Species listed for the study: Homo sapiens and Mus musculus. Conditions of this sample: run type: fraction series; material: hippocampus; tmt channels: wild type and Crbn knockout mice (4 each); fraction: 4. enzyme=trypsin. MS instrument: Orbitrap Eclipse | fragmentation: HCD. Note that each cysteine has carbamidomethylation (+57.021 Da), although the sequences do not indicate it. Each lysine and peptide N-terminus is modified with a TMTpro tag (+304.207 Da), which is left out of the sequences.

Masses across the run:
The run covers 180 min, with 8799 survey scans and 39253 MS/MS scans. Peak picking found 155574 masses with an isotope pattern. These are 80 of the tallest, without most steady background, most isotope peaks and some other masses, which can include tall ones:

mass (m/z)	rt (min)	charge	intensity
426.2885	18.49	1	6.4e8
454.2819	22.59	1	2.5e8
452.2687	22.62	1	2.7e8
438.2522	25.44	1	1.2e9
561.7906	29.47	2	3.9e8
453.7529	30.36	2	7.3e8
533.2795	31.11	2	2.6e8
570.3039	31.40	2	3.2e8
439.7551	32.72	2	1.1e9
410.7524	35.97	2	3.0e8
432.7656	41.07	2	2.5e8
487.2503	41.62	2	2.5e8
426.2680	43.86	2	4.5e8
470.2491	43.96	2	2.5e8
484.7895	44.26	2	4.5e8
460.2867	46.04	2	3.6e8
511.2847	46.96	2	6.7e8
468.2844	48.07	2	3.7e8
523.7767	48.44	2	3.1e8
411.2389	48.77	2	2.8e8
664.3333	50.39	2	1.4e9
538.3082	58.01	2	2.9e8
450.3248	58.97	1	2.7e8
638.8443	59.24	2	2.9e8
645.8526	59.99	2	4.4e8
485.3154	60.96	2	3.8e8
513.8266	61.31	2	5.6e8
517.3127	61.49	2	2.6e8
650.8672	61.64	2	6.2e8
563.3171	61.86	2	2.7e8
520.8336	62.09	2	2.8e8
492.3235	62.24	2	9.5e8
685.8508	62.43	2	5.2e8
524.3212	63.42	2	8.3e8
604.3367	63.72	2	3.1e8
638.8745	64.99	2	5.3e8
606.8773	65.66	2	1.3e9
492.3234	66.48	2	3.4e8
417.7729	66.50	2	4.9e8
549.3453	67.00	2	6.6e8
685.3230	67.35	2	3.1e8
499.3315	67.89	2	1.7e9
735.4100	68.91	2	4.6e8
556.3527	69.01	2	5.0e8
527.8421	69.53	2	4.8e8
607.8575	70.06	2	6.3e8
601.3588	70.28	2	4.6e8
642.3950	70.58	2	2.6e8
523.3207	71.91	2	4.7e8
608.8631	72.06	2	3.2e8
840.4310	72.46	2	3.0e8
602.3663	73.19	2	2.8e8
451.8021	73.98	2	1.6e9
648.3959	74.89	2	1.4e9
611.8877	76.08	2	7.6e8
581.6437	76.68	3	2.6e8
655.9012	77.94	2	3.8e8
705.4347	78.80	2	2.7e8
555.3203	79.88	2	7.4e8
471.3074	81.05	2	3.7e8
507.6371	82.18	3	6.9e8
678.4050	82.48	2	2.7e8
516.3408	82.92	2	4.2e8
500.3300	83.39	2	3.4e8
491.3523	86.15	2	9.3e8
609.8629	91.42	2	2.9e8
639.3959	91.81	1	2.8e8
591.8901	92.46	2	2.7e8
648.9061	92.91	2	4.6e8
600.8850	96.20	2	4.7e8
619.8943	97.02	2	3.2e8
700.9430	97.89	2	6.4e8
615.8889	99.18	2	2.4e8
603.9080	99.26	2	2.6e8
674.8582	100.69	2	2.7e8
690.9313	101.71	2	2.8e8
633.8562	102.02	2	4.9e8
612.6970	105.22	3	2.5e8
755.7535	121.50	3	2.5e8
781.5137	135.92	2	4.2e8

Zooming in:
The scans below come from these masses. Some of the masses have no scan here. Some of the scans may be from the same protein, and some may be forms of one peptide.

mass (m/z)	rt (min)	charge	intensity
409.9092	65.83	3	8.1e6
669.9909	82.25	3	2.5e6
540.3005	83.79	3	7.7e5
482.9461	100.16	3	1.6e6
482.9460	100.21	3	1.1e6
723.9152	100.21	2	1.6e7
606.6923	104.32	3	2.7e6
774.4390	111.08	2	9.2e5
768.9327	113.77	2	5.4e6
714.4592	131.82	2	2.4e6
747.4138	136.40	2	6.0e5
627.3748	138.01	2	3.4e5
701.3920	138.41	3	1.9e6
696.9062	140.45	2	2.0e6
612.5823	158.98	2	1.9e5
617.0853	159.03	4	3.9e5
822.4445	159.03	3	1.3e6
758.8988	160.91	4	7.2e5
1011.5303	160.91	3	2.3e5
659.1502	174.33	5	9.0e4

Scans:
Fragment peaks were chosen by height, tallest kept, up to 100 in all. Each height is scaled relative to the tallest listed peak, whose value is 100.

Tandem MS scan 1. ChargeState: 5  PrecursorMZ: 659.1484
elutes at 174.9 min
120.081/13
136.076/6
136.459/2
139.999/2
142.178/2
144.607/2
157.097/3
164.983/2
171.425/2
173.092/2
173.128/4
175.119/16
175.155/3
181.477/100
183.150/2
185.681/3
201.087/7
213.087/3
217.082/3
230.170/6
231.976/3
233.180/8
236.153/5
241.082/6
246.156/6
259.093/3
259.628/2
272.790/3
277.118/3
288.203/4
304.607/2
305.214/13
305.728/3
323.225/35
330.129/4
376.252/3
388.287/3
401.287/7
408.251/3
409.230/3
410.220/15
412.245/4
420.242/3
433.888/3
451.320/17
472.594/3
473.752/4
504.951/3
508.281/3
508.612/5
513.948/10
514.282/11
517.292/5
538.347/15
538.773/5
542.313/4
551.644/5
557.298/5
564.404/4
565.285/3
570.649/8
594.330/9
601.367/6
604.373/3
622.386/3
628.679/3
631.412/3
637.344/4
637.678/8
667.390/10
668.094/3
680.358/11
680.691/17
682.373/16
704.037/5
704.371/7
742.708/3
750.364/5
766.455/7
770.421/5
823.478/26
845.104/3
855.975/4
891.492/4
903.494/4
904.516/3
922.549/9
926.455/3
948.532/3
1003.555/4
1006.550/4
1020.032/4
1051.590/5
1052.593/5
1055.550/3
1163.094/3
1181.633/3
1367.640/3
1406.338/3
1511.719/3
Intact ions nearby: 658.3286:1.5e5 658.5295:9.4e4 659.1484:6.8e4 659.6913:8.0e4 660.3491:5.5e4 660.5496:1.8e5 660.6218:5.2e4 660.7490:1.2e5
Ion assignments: none made
Proposed sequence: unassigned

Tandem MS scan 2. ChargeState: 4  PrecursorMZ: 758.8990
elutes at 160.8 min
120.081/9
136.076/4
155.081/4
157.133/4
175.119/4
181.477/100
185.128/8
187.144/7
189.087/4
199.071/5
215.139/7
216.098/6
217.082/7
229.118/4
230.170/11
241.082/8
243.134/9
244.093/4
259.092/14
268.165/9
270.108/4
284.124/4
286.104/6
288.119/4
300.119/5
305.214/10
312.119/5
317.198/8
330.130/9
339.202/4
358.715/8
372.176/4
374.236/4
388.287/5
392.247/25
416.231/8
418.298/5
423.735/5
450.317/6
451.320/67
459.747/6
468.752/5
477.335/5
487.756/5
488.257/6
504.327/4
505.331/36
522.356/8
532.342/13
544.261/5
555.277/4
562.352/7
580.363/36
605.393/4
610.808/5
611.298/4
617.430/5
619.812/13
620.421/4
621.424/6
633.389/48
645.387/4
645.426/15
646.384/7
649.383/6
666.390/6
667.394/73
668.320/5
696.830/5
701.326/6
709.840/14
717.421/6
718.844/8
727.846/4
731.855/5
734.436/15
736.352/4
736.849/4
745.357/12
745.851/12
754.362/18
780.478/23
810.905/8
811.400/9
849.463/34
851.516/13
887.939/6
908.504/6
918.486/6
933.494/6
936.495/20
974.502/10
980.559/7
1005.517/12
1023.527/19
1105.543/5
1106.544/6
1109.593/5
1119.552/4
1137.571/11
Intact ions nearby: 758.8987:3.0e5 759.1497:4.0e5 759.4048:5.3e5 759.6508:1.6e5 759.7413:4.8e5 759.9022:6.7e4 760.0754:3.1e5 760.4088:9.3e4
Ion assignments: int AL-CO 157.133 | int AL 185.128 | int TL-CO 187.144 | int TD-CO 189.087 | int TD-H2O 199.071 | int TL 215.139 | int NT 216.098 | int TD 217.082 | int EE-H2O 241.082 | int LE 243.134 | int EE 259.092 | int DTA-H2O 270.108 | int DTA 288.119 | whole tag 305.214 | int EEA-H2O 312.119 | int EEA 330.130 | int LEE 372.176 | b1+ 392.247 | y1+ 451.320 | a2+ 477.335 | b2+ 505.331 | y2-H2O+ 562.352 | y2+ 580.363 | a3+ 605.393 | b3+ 633.389 | y3-H2O+ 649.383 | y3+ 667.394 | b4+ 734.436 | y4+ 780.478 | b5+ 849.463 | y5+ 851.516 | a6+ 908.504 | b6-H2O+ 918.486 | b6+ 936.495 | y6+ 980.559 | b7+ 1023.527 | y7+ 1109.593 | b8-H2O+ 1119.552 | b8+ 1137.571
Proposed sequence: SLQTDSSNTDTALATLEEALSEK
ID confidence: 99%
Apparently also in the isolation window: NVQAEEMVEFSSGLK, charge 3, m/z 759.40; its peaks: y3+ 621.424 | b3+ 646.384 | b4+ 717.421 | b7+ 1106.544

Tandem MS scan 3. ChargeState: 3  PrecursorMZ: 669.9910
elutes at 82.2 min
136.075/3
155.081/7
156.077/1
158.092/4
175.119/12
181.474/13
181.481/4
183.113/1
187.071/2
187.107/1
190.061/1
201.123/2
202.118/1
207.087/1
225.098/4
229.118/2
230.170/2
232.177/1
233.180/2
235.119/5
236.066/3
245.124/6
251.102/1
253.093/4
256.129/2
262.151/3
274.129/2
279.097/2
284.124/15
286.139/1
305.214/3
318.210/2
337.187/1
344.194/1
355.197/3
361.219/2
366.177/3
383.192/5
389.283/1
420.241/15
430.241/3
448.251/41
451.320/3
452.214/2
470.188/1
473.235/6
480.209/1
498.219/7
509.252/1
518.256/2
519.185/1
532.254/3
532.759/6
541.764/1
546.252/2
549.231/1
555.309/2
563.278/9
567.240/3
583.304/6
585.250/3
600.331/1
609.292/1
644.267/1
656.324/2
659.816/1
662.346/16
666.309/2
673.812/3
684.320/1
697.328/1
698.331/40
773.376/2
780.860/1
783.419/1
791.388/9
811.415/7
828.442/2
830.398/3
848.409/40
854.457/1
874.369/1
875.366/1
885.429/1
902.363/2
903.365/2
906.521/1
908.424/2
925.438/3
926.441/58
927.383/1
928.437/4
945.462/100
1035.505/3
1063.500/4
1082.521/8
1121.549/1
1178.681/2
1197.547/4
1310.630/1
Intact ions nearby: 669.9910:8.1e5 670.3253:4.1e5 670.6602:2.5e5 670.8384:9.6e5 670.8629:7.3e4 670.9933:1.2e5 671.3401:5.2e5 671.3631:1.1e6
Ion assignments: imm Y 136.075 | int PG 155.081 | y1-NH3+ 158.092 | y1+ 175.119 | int GE 187.071 | int SV 187.107 | int DL-CO 201.123 | int DH-CO 225.098 | int DL 229.118 | int HP 235.119 | y2-NH3+ 245.124 | int YD-CO 251.102 | int DH 253.093 | y2+ 262.151 | int YD 279.097 | int PGE 284.124 | int GEV 286.139 | whole tag 305.214 | y3-NH3+ 344.194 | y3+ 361.219 | int LDH 366.177 | int PGEV 383.192 | b1+ 420.241 | y4-H2O+ 430.241 | y4+ 448.251 | y9++ 473.235 | int PGEVD 498.219 | b6++ 532.254 | y10-H2O++ 532.759 | y10++ 541.764 | y5-NH3+ 546.252 | a2+ 555.309 | y5+ 563.278 | b2+ 583.304 | int PGEVDS 585.250 | b8++ 609.292 | y6+ 662.346 | b9++ 673.812 | b3+ 698.331 | y7-H2O+ 773.376 | b11++ 780.860 | a4+ 783.419 | y7+ 791.388 | b4+ 811.415 | y8-H2O+ 830.398 | y8+ 848.409 | b5-H2O+ 908.424 | b5+ 926.441 | y9-NH3+ 928.437 | y9+ 945.462 | a6+ 1035.505 | b6+ 1063.500 | y10+ 1082.521 | y11+ 1197.547 | y12+ 1310.630
Proposed sequence: DYDLDHPGEVDSVSR
ID confidence: 99%

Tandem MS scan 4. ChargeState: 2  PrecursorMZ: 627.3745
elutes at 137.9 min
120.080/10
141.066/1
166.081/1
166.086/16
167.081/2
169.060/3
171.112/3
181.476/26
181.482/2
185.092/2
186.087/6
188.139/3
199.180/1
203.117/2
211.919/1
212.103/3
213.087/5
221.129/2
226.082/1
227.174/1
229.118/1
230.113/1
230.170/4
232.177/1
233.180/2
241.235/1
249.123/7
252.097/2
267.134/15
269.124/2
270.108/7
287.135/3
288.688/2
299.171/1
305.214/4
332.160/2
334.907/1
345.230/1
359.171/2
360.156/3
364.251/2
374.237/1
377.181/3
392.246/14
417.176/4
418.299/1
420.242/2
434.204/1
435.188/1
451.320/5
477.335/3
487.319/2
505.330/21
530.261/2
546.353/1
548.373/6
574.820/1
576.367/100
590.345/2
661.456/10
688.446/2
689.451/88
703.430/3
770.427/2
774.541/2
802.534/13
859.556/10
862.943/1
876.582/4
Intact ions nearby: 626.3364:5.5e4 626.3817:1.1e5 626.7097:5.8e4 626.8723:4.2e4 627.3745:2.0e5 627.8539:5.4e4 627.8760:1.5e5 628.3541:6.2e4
Ion assignments: imm F 120.080 | y1+ 166.086 | int LG 171.112 | int GQ 186.087 | int LL-CO 199.180 | int QT-H2O 212.103 | int LL 227.174 | int QT 230.113 | y2-H2O+ 249.123 | y2+ 267.134 | int GQT-H2O 269.124 | int GQT 287.135 | int LGQ 299.171 | whole tag 305.214 | a1+ 364.251 | y3-H2O+ 377.181 | b1+ 392.246 | y4-H2O+ 434.204 | y4-NH3+ 435.188 | a2+ 477.335 | b2-H2O+ 487.319 | b2+ 505.330 | a3+ 548.373 | b3+ 576.367 | a4+ 661.456 | b4+ 689.451 | a5+ 774.541 | b5+ 802.534 | b6+ 859.556
Proposed sequence: SLALLGQTF
ID confidence: 99%

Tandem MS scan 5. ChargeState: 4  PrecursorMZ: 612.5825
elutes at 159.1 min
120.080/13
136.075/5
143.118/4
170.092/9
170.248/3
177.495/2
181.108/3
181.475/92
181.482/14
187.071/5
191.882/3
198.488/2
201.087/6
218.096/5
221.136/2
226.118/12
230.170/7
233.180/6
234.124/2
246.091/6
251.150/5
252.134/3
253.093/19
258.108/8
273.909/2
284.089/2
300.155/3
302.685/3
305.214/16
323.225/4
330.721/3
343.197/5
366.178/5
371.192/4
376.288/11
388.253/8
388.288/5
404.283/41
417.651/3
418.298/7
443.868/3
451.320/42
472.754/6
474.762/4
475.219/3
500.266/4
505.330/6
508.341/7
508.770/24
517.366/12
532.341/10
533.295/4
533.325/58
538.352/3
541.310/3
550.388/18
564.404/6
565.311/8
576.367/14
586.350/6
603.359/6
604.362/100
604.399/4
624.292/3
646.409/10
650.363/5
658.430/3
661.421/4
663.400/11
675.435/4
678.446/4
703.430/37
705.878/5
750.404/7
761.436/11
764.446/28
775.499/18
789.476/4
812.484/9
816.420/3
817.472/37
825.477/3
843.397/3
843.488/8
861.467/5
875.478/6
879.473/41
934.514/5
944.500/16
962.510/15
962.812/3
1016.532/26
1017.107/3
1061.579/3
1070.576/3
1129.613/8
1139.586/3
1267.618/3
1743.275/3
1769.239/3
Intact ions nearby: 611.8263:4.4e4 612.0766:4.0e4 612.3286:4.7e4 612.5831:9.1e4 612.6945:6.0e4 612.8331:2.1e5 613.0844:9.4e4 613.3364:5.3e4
Ion assignments: int EG 187.071 | int EA 201.087 | int NM-CO 218.096 | int NM 246.091 | int IH 251.150 | int HD 253.093 | int AEG 258.108 | int EAV 300.155 | whole tag 305.214 | int IHD 366.178 | int AEGI 371.192 | a1+ 376.288 | b1+ 404.283 | y1+ 451.320 | a2+ 505.330 | y6++ 508.770 | b2+ 533.325 | y7++ 565.311 | a3+ 576.367 | b3-H2O+ 586.350 | b3+ 604.362 | y9++ 650.363 | y3+ 663.400 | a4+ 675.435 | b4+ 703.430 | y10-H2O++ 705.878 | y11++ 750.404 | y4+ 764.446 | a5+ 789.476 | b5+ 817.472 | y5-H2O+ 861.467 | y5+ 879.473 | y6+ 1016.532 | y7+ 1129.613
Proposed sequence: VEAVNMAEGIIHDTET[-18.0106]K
ID confidence: 45%
Close rivals: VEAVNMAEGIIHDT[-18.0106]ETK - 30%; VEAVNMAEGIIHDTE[-18.0106]TK - 15%

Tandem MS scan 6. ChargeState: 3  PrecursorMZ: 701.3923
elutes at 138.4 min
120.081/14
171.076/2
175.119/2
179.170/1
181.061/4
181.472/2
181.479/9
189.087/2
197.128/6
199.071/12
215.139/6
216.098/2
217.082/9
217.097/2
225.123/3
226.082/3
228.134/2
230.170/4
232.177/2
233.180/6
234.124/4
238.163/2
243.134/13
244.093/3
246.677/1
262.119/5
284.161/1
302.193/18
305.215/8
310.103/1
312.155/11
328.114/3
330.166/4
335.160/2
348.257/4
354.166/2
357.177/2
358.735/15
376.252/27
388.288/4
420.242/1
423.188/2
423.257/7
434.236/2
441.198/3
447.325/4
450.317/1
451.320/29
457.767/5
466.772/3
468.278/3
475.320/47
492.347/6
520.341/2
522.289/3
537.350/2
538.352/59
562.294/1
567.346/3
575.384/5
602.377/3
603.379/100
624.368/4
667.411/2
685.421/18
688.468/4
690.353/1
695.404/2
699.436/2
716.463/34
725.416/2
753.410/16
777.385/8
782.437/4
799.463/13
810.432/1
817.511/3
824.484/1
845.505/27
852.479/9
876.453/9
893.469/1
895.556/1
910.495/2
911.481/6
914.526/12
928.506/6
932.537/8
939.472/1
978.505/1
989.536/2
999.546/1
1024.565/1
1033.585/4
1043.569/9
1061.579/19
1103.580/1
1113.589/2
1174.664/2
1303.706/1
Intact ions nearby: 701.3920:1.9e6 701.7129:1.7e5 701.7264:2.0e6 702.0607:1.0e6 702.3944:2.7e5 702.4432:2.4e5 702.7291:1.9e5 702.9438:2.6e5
Ion assignments: imm F 120.081 | int ES-CO 189.087 | int ES-H2O 199.071 | int LE-CO 215.139 | int EN-CO 216.098 | int ES 217.082 | int LE-H2O 225.123 | int EN-H2O 226.082 | int VQ 228.134 | int NF-CO 234.124 | int LE 243.134 | int EN 244.093 | int NF 262.119 | whole tag 305.215 | int LES-H2O 312.155 | int LES 330.166 | a1+ 348.257 | int LEN 357.177 | b1+ 376.252 | a2+ 447.325 | y1+ 451.320 | b2+ 475.320 | y2-H2O+ 520.341 | y2+ 538.352 | a3+ 575.384 | b3+ 603.379 | y3-H2O+ 667.411 | y3+ 685.421 | a4+ 688.468 | b4-NH3+ 699.436 | b4+ 716.463 | y4-NH3+ 782.437 | y4+ 799.463 | a5+ 817.511 | b5+ 845.505 | y5-H2O+ 910.495 | y5-NH3+ 911.481 | b6-H2O+ 914.526 | y5+ 928.506 | b6+ 932.537 | y6-NH3+ 1024.565 | a7+ 1033.585 | b7-H2O+ 1043.569 | b7+ 1061.579 | b8+ 1174.664 | b9+ 1303.706
Proposed sequence: AVQLESELENFSK
ID confidence: 99%

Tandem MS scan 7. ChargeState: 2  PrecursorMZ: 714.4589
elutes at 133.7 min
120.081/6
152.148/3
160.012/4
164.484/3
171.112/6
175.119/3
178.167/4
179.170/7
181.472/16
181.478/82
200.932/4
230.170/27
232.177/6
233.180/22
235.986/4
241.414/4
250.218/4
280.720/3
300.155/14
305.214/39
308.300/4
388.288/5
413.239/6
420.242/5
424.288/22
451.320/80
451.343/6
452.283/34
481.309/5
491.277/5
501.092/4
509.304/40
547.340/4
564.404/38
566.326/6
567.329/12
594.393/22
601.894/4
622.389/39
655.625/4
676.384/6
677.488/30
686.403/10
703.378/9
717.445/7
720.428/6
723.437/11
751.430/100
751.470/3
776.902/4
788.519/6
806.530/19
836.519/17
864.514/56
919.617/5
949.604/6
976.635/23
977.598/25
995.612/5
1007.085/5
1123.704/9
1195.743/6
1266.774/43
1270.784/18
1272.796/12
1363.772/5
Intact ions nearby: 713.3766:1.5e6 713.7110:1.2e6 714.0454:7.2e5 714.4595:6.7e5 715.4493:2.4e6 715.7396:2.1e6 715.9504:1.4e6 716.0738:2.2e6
Ion assignments: imm F 120.081 | int GI 171.112 | int GIE 300.155 | whole tag 305.214 | int GIEI 413.239 | a1+ 424.288 | y1+ 451.320 | b1+ 452.283 | a2+ 481.309 | b2+ 509.304 | y2+ 564.404 | a3+ 594.393 | b3+ 622.389 | y3+ 677.488 | a4+ 723.437 | b4+ 751.430 | y4-H2O+ 788.519 | y4+ 806.530 | a5+ 836.519 | b5+ 864.514 | y5+ 919.617 | a6+ 949.604 | y6+ 976.635 | b6+ 977.598
Proposed sequence: FGIEIIK
ID confidence: 99%

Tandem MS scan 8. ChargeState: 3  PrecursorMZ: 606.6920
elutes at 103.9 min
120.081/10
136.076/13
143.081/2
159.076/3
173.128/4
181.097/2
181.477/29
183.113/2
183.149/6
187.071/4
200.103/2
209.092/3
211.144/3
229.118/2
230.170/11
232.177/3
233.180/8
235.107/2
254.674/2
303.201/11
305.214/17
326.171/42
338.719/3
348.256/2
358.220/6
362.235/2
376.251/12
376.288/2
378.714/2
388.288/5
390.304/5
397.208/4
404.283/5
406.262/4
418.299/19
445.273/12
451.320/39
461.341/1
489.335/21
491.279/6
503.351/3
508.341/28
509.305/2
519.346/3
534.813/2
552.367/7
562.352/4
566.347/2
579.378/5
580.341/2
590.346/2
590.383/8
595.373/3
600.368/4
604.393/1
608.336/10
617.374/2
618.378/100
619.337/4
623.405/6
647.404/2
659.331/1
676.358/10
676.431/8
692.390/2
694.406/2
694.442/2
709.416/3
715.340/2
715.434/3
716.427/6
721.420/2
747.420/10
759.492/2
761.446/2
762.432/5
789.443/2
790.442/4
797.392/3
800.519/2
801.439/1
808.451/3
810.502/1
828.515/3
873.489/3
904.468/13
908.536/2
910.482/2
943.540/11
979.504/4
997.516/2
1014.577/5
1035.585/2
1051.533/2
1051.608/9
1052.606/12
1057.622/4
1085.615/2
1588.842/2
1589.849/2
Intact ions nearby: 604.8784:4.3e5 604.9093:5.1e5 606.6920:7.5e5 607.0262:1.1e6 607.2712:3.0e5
Ion assignments: y2++ 254.674 | y3++ 303.201 | whole tag 305.214 | int PLD 326.171 | a1+ 390.304 | int PLDA 397.208 | b1+ 418.299 | y1+ 451.320 | a2+ 461.341 | b2+ 489.335 | y2+ 508.341 | a3+ 590.383 | b3-H2O+ 600.368 | b3+ 618.378 | b4+ 715.434 | y4-NH3+ 716.427 | a5+ 800.519 | b5-H2O+ 810.502 | b5+ 828.515 | b6+ 943.540 | b7+ 1014.577 | a8+ 1057.622 | b8+ 1085.615
Proposed sequence: LAEPLDAAQPGK
ID confidence: 99%

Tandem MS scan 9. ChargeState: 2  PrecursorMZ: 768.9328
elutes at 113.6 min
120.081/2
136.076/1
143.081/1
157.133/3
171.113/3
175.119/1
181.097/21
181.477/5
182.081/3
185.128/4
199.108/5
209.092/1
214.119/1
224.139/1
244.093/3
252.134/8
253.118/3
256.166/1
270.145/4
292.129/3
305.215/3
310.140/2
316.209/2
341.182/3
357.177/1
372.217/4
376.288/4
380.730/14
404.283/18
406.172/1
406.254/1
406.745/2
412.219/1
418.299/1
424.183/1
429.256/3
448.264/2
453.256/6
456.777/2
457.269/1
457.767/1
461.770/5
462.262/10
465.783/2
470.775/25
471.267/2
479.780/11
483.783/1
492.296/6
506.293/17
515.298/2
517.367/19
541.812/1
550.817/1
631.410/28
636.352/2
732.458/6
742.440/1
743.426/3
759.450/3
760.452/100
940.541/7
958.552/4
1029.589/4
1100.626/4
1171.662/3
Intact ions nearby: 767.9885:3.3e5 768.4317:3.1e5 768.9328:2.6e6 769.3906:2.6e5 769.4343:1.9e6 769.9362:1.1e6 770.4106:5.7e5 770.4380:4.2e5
Ion assignments: imm Y 136.076 | int AA 143.081 | int AL-CO 157.133 | int PT-CO 171.113 | int PT-H2O 181.097 | y1+ 182.081 | int AL 185.128 | int PT 199.108 | int AAA 214.119 | int NE 244.093 | int PTA-H2O 252.134 | y2+ 253.118 | int AAL 256.166 | int PTA 270.145 | whole tag 305.215 | int PTAA 341.182 | int INE 357.177 | a1+ 376.288 | b1+ 404.283 | int PTAAA 412.219 | b2+ 517.367 | b3+ 631.410 | a4+ 732.458 | b4-H2O+ 742.440 | b4-NH3+ 743.426 | b4+ 760.452 | b6-H2O+ 940.541 | b6+ 958.552 | b7+ 1029.589 | b8+ 1100.626 | b9+ 1171.662
Proposed sequence: VINEPTAAALAY
ID confidence: 99%

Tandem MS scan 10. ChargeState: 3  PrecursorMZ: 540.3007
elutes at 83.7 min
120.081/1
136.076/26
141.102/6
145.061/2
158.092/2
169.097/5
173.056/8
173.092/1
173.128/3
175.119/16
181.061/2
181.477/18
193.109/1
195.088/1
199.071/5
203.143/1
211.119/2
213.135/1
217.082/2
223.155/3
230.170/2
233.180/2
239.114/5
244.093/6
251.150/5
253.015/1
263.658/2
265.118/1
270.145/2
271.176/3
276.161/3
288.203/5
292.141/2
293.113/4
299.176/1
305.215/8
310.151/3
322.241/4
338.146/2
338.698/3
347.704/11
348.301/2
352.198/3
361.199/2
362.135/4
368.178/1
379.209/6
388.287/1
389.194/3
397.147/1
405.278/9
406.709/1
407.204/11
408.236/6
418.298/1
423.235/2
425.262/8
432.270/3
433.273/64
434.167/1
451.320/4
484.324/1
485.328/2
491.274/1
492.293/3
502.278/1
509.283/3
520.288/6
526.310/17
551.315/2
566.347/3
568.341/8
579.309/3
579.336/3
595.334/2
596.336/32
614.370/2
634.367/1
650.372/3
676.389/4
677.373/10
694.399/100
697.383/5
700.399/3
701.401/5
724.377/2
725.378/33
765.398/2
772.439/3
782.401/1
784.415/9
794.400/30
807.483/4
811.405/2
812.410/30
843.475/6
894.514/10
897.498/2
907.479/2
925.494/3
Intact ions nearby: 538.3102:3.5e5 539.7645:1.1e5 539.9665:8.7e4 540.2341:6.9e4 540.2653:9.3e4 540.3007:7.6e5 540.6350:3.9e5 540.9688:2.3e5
Ion assignments: imm Y 136.076 | int PA-CO 141.102 | y1-NH3+ 158.092 | int PA 169.097 | int AT 173.092 | y1+ 175.119 | int ES-H2O 199.071 | int TH-CO 211.119 | y3++ 213.135 | int ES 217.082 | int HI-CO 223.155 | int TH 239.114 | int HI 251.150 | y4++ 263.658 | int YE-CO 265.118 | int PAT 270.145 | y2-NH3+ 271.176 | y2+ 288.203 | int ATH-H2O 292.141 | int YE 293.113 | y5++ 299.176 | whole tag 305.215 | int ATH 310.151 | y6-H2O++ 338.698 | y6++ 347.704 | int THI 352.198 | a1+ 405.278 | int PATH 407.204 | y3-NH3+ 408.236 | int ATHI 423.235 | y3+ 425.262 | b1+ 433.273 | y4-NH3+ 509.283 | int PATHI 520.288 | y4+ 526.310 | a2+ 568.341 | b2-NH3+ 579.309 | y5-H2O+ 579.336 | b2+ 596.336 | y6-H2O+ 676.389 | y6-NH3+ 677.373 | y6+ 694.399 | a3+ 697.383 | b3+ 725.378 | a4+ 784.415 | b4-H2O+ 794.400 | y7+ 807.483 | b4+ 812.410 | y8+ 894.514 | a5+ 897.498 | b5-H2O+ 907.479 | b5+ 925.494
Proposed sequence: QYESLPATHIR
ID confidence: 99%

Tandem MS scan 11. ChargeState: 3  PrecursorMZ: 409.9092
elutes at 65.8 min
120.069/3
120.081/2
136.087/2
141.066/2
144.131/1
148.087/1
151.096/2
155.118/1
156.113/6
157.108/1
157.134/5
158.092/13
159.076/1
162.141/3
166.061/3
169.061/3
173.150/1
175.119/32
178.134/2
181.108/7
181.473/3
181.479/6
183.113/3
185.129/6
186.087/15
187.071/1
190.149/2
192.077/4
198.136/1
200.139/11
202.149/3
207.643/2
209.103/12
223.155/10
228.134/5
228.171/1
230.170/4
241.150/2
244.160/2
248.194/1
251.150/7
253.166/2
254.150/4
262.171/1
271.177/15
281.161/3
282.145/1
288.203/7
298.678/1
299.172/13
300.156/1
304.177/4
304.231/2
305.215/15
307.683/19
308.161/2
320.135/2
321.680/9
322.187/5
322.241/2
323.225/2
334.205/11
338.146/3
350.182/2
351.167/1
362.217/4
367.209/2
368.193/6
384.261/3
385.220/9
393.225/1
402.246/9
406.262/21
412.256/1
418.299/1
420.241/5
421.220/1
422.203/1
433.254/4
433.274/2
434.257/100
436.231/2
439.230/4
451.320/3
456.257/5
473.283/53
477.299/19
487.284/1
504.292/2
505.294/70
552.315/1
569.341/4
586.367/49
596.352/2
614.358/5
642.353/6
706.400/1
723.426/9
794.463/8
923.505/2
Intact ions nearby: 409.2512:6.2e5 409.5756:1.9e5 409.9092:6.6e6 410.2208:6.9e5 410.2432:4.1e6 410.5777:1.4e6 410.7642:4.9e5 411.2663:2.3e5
Ion assignments: y1-H2O+ 157.108 | int LA-CO 157.134 | y1-NH3+ 158.092 | y1+ 175.119 | int AH-CO 181.108 | int LA 185.129 | int AN 186.087 | int NL-CO 200.139 | int AH 209.103 | int HL-CO 223.155 | int NL 228.134 | int HL 251.150 | y2-NH3+ 271.177 | y2+ 288.203 | int LAN 299.172 | whole tag 305.215 | b3++ 321.680 | int AHL 322.187 | y6++ 362.217 | y3-NH3+ 385.220 | int AHLA 393.225 | y3+ 402.246 | a1+ 406.262 | int LANL 412.256 | b1+ 434.257 | int HLAN 436.231 | y4-NH3+ 456.257 | y4+ 473.283 | a2+ 477.299 | b2-H2O+ 487.284 | b2+ 505.294 | y5-NH3+ 569.341 | y5+ 586.367 | a3+ 614.358 | b3+ 642.353 | y6-NH3+ 706.400 | y6+ 723.426 | y7+ 794.463
Proposed sequence: EAHLANLR
ID confidence: 99%

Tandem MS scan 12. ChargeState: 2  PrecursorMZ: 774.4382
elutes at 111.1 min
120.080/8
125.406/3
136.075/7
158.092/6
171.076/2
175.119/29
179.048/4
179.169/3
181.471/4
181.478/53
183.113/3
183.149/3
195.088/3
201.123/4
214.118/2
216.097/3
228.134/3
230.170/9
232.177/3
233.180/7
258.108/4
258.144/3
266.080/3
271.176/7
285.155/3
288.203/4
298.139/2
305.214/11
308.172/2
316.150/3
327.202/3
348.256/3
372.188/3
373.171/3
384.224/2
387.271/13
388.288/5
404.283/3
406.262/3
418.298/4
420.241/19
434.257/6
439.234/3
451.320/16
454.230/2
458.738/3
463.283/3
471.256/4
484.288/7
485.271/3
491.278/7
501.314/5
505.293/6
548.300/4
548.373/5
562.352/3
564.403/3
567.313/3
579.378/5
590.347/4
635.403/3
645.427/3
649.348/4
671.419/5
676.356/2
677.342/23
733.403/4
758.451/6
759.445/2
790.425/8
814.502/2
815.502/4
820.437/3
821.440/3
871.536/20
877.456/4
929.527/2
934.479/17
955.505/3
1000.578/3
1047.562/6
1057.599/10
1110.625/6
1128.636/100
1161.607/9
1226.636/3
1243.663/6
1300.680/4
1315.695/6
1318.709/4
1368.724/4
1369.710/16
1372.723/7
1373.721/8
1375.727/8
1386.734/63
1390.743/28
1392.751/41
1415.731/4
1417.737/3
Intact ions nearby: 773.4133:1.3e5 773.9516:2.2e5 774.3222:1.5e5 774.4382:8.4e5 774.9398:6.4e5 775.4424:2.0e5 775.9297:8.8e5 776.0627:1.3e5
Ion assignments: y1-NH3+ 158.092 | y1+ 175.119 | int IS-H2O 183.113 | int IS 201.123 | int NV 214.118 | int LN 228.134 | int AGQ[+0.9840] 258.108 | int ISG 258.144 | y2-NH3+ 271.176 | int GLN 285.155 | y2+ 288.203 | whole tag 305.214 | int LNV 327.202 | int SGLN 372.188 | int GLNV 384.224 | y3+ 387.271 | b1+ 420.241 | a2+ 463.283 | y4-NH3+ 484.288 | b2+ 491.278 | y4+ 501.314 | b3+ 548.300 | a4+ 649.348 | y6+ 671.419 | b4+ 677.342 | y7+ 758.451 | b5+ 790.425 | y8+ 871.536 | b6+ 877.456 | b7+ 934.479 | y9+ 1000.578 | b8+ 1047.562 | y10+ 1057.599 | y11-H2O+ 1110.625 | y11+ 1128.636 | b9+ 1161.607
Proposed sequence: DAGQ[+0.9840]ISGLNVLR
ID confidence: 99%

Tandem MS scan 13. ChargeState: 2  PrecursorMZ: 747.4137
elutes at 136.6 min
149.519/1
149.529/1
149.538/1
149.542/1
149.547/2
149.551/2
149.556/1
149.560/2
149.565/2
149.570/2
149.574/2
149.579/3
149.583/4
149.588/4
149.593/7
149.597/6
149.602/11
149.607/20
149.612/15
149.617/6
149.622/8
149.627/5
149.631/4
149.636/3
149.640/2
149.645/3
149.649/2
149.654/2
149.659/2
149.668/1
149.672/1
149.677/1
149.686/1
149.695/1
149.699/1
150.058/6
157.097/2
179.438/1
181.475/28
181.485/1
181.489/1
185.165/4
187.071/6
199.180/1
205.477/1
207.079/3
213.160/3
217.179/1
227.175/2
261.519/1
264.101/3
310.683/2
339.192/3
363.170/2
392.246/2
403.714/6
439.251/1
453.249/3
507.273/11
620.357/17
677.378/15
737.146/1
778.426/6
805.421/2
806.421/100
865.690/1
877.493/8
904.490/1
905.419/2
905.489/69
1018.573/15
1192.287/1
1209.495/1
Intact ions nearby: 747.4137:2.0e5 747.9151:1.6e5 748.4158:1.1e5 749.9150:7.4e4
Ion assignments: y1+ 150.058 | int VG 157.097 | int VI-CO 185.165 | int GE 187.071 | int IL-CO 199.180 | y2+ 207.079 | int VI 213.160 | int IL 227.175 | y3+ 264.101 | y4+ 363.170 | b1+ 392.246 | b2+ 507.273 | b3+ 620.357 | b4+ 677.378 | a5+ 778.426 | b5+ 806.421 | a6+ 877.493 | b6+ 905.489 | b7+ 1018.573
Proposed sequence: SDIGEVILVGGM
ID confidence: 99%

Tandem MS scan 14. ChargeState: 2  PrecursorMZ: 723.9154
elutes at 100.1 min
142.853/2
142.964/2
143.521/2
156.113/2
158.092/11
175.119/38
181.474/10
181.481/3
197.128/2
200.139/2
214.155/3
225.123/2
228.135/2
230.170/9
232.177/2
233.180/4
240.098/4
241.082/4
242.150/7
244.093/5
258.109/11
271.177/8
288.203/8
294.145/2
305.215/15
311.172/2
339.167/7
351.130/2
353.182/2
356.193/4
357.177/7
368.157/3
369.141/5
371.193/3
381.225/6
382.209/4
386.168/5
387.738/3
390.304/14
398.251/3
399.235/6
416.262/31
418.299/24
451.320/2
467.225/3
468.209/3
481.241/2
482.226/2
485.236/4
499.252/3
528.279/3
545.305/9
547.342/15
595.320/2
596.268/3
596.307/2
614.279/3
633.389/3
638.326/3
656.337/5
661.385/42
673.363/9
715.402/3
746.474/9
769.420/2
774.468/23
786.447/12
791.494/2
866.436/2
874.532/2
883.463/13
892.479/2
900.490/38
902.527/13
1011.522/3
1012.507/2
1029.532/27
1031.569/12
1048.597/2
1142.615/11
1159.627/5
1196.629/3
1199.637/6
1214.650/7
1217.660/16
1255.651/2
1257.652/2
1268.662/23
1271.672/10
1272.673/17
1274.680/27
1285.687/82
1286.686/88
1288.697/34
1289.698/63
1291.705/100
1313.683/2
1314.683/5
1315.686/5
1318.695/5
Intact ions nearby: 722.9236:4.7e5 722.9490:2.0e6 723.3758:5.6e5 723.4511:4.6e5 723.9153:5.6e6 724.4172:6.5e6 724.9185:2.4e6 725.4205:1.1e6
Ion assignments: y1-NH3+ 158.092 | y1+ 175.119 | y2-NH3+ 271.177 | y2+ 288.203 | whole tag 305.215 | int ENL-H2O 339.167 | int LQE-H2O 353.182 | int NLQ 356.193 | int ENL 357.177 | int QEQ-H2O 368.157 | int LQE 371.193 | int QEQ 386.168 | a1+ 390.304 | y3-H2O+ 398.251 | y3-NH3+ 399.235 | y3+ 416.262 | b1+ 418.299 | int ENLQ 485.236 | int LQEQ 499.252 | y4-NH3+ 528.279 | y4+ 545.305 | b2+ 547.342 | a3+ 633.389 | y5-NH3+ 656.337 | b3+ 661.385 | y5+ 673.363 | parent-NH3++ 715.402 | a4+ 746.474 | y6-NH3+ 769.420 | b4+ 774.468 | y6+ 786.447 | a5+ 874.532 | y7-NH3+ 883.463 | y7+ 900.490 | b5+ 902.527 | y8-H2O+ 1011.522 | y8-NH3+ 1012.507 | y8+ 1029.532 | b6+ 1031.569 | b7+ 1159.627
Proposed sequence: IENLQEQLR
ID confidence: 99%

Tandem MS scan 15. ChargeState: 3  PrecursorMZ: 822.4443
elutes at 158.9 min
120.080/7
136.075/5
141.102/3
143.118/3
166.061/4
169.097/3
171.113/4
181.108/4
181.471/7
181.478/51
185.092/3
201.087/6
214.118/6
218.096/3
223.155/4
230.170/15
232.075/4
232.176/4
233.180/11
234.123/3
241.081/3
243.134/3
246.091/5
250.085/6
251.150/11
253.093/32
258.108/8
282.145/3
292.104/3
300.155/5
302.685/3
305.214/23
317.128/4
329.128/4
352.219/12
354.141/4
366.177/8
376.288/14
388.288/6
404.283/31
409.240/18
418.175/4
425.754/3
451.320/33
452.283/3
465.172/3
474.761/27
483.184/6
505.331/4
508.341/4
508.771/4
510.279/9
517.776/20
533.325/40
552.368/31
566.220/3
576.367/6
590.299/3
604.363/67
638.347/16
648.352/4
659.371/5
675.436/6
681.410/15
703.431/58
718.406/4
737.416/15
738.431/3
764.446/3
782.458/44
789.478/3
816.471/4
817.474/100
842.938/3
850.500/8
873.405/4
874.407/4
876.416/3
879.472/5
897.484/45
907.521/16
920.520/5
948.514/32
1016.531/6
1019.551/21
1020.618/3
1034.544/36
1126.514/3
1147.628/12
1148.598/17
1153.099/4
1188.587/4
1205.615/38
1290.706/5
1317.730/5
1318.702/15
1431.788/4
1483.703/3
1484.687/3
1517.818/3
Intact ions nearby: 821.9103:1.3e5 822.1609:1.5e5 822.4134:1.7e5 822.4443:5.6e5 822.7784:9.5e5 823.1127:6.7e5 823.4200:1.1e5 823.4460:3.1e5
Ion assignments: int AV-CO 143.118 | int AV 171.113 | int EA 201.087 | int VN 214.118 | int NM-CO 218.096 | int IH-CO 223.155 | int NM 246.091 | int IH 251.150 | int HD 253.093 | int AEG 258.108 | int EAV-H2O 282.145 | int EAV 300.155 | whole tag 305.214 | int NMA 317.128 | int HDT 354.141 | int IHD 366.177 | a1+ 376.288 | b1+ 404.283 | y1+ 451.320 | int HDTE 483.184 | a2+ 505.331 | y6-H2O++ 508.771 | y6++ 517.776 | b2+ 533.325 | y2+ 552.368 | a3+ 576.367 | b3+ 604.363 | y9++ 659.371 | a4+ 675.436 | y3+ 681.410 | b4+ 703.431 | y4-H2O+ 764.446 | y4+ 782.458 | a5+ 789.478 | b5+ 817.474 | y5-H2O+ 879.472 | y5+ 897.484 | a6+ 920.520 | b6+ 948.514 | y6-H2O+ 1016.531 | b7+ 1019.551 | y6+ 1034.544 | y7+ 1147.628 | b8+ 1148.598 | b9-NH3+ 1188.587 | b9+ 1205.615 | a10+ 1290.706 | y9+ 1317.730 | b10+ 1318.702 | b11+ 1431.788 | y11+ 1517.818
Proposed sequence: VEAVNMAEGIIHDTETK
ID confidence: 99%

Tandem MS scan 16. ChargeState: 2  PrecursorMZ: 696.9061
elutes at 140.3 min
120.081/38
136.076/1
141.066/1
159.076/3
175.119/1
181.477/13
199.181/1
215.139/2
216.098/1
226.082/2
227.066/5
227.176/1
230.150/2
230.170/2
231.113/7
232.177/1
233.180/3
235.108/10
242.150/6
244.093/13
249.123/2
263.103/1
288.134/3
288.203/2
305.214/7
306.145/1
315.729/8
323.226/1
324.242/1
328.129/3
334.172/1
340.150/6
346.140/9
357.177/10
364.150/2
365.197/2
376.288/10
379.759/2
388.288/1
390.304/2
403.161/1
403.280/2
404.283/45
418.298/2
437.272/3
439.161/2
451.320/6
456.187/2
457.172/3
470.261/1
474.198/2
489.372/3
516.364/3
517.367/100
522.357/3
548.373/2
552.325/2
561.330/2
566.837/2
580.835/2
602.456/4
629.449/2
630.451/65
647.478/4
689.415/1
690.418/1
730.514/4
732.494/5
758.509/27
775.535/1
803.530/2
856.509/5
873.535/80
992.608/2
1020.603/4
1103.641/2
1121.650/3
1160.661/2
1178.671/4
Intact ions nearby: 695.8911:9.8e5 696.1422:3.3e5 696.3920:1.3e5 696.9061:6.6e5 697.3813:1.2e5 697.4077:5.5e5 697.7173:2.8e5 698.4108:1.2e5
Ion assignments: imm F 120.081 | int TG-H2O 141.066 | int TG 159.076 | int IL-CO 199.181 | y2+ 215.139 | int QD-CO 216.098 | int IL 227.176 | int FT-H2O 231.113 | int DF-CO 235.108 | int LQ 242.150 | int QD 244.093 | int FT 249.123 | int DF 263.103 | int FTG-H2O 288.134 | whole tag 305.214 | int FTG 306.145 | int DFT-H2O 346.140 | int LQD 357.177 | int DFT 364.150 | a1+ 376.288 | b1+ 404.283 | int ILQD 470.261 | a2+ 489.372 | b2+ 517.367 | a3+ 602.456 | b3+ 630.451 | a4+ 730.514 | b4+ 758.509 | b5-NH3+ 856.509 | b5+ 873.535 | a6+ 992.608 | b6+ 1020.603 | b7-H2O+ 1103.641 | b7+ 1121.650 | b8-H2O+ 1160.661 | b8+ 1178.671
Proposed sequence: VILQDFTGVP
ID confidence: 99%

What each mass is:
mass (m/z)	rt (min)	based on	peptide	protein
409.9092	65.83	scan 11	EAHLANLR	Erc2
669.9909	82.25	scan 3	DYDLDHPGEVDSVSR	Sugp2
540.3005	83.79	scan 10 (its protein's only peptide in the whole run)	QYESLPATHIR	Mta3 (rests on one peptide)
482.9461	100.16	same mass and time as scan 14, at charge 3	IENLQEQLR	Erc2 (or a close relative)
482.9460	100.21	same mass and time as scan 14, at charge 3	IENLQEQLR	Erc2 (or a close relative)
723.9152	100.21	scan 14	IENLQEQLR	Erc2 (or a close relative)
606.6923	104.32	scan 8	LAEPLDAAQPGK	Aco1
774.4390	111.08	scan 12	DAGQ[+0.9840]ISGLNVLR	Hspa9
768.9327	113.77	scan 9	VINEPTAAALAY	Hspa9
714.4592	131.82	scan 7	FGIEIIK	Sugp2
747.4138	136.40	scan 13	SDIGEVILVGGM	Hspa9
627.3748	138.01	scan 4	SLALLGQTF	Sugp2
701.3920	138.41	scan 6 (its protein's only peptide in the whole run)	AVQLESELENFSK	Mfn1 (rests on one peptide)
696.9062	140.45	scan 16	VILQDFTGVP	Aco1
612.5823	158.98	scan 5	VEAVNMAEGIIHDTET[-18.0106]K (site uncertain)	Hspa9
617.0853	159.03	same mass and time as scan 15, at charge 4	VEAVNMAEGIIHDTETK	Hspa9
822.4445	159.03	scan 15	VEAVNMAEGIIHDTETK	Hspa9
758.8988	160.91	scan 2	SLQTDSSNTDTALATLEEALSEK	Erc2
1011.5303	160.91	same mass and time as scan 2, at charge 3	SLQTDSSNTDTALATLEEALSEK	Erc2
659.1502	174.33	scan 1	unknown	-

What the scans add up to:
- Scans 2, 11 and 14: 3 peptides of ERC protein 2 (Erc2, Q6PH08). These scans cover residues 548-556, 571-593 and 834-841 of its 957 residues. 1 of the peptides could also come from a close relative.
- Scans 3, 4 and 7: 3 peptides of SURP and G-patch domain-containing protein 2 (Sugp2, Q8CH09). These scans cover residues 181-195, 318-324 and 469-477 of its 1067 residues.
- Scans 5, 9, 12, 13 and 15: 4 peptides of Stress-70 protein, mitochondrial (Hspa9, P38647). These scans cover residues 207-230, 378-389 and 579-595 of its 679 residues.
- Scans 8 and 16: 2 peptides of Cytoplasmic aconitate hydratase (Aco1, P28271). These scans cover residues 8-19 and 83-92 of its 889 residues.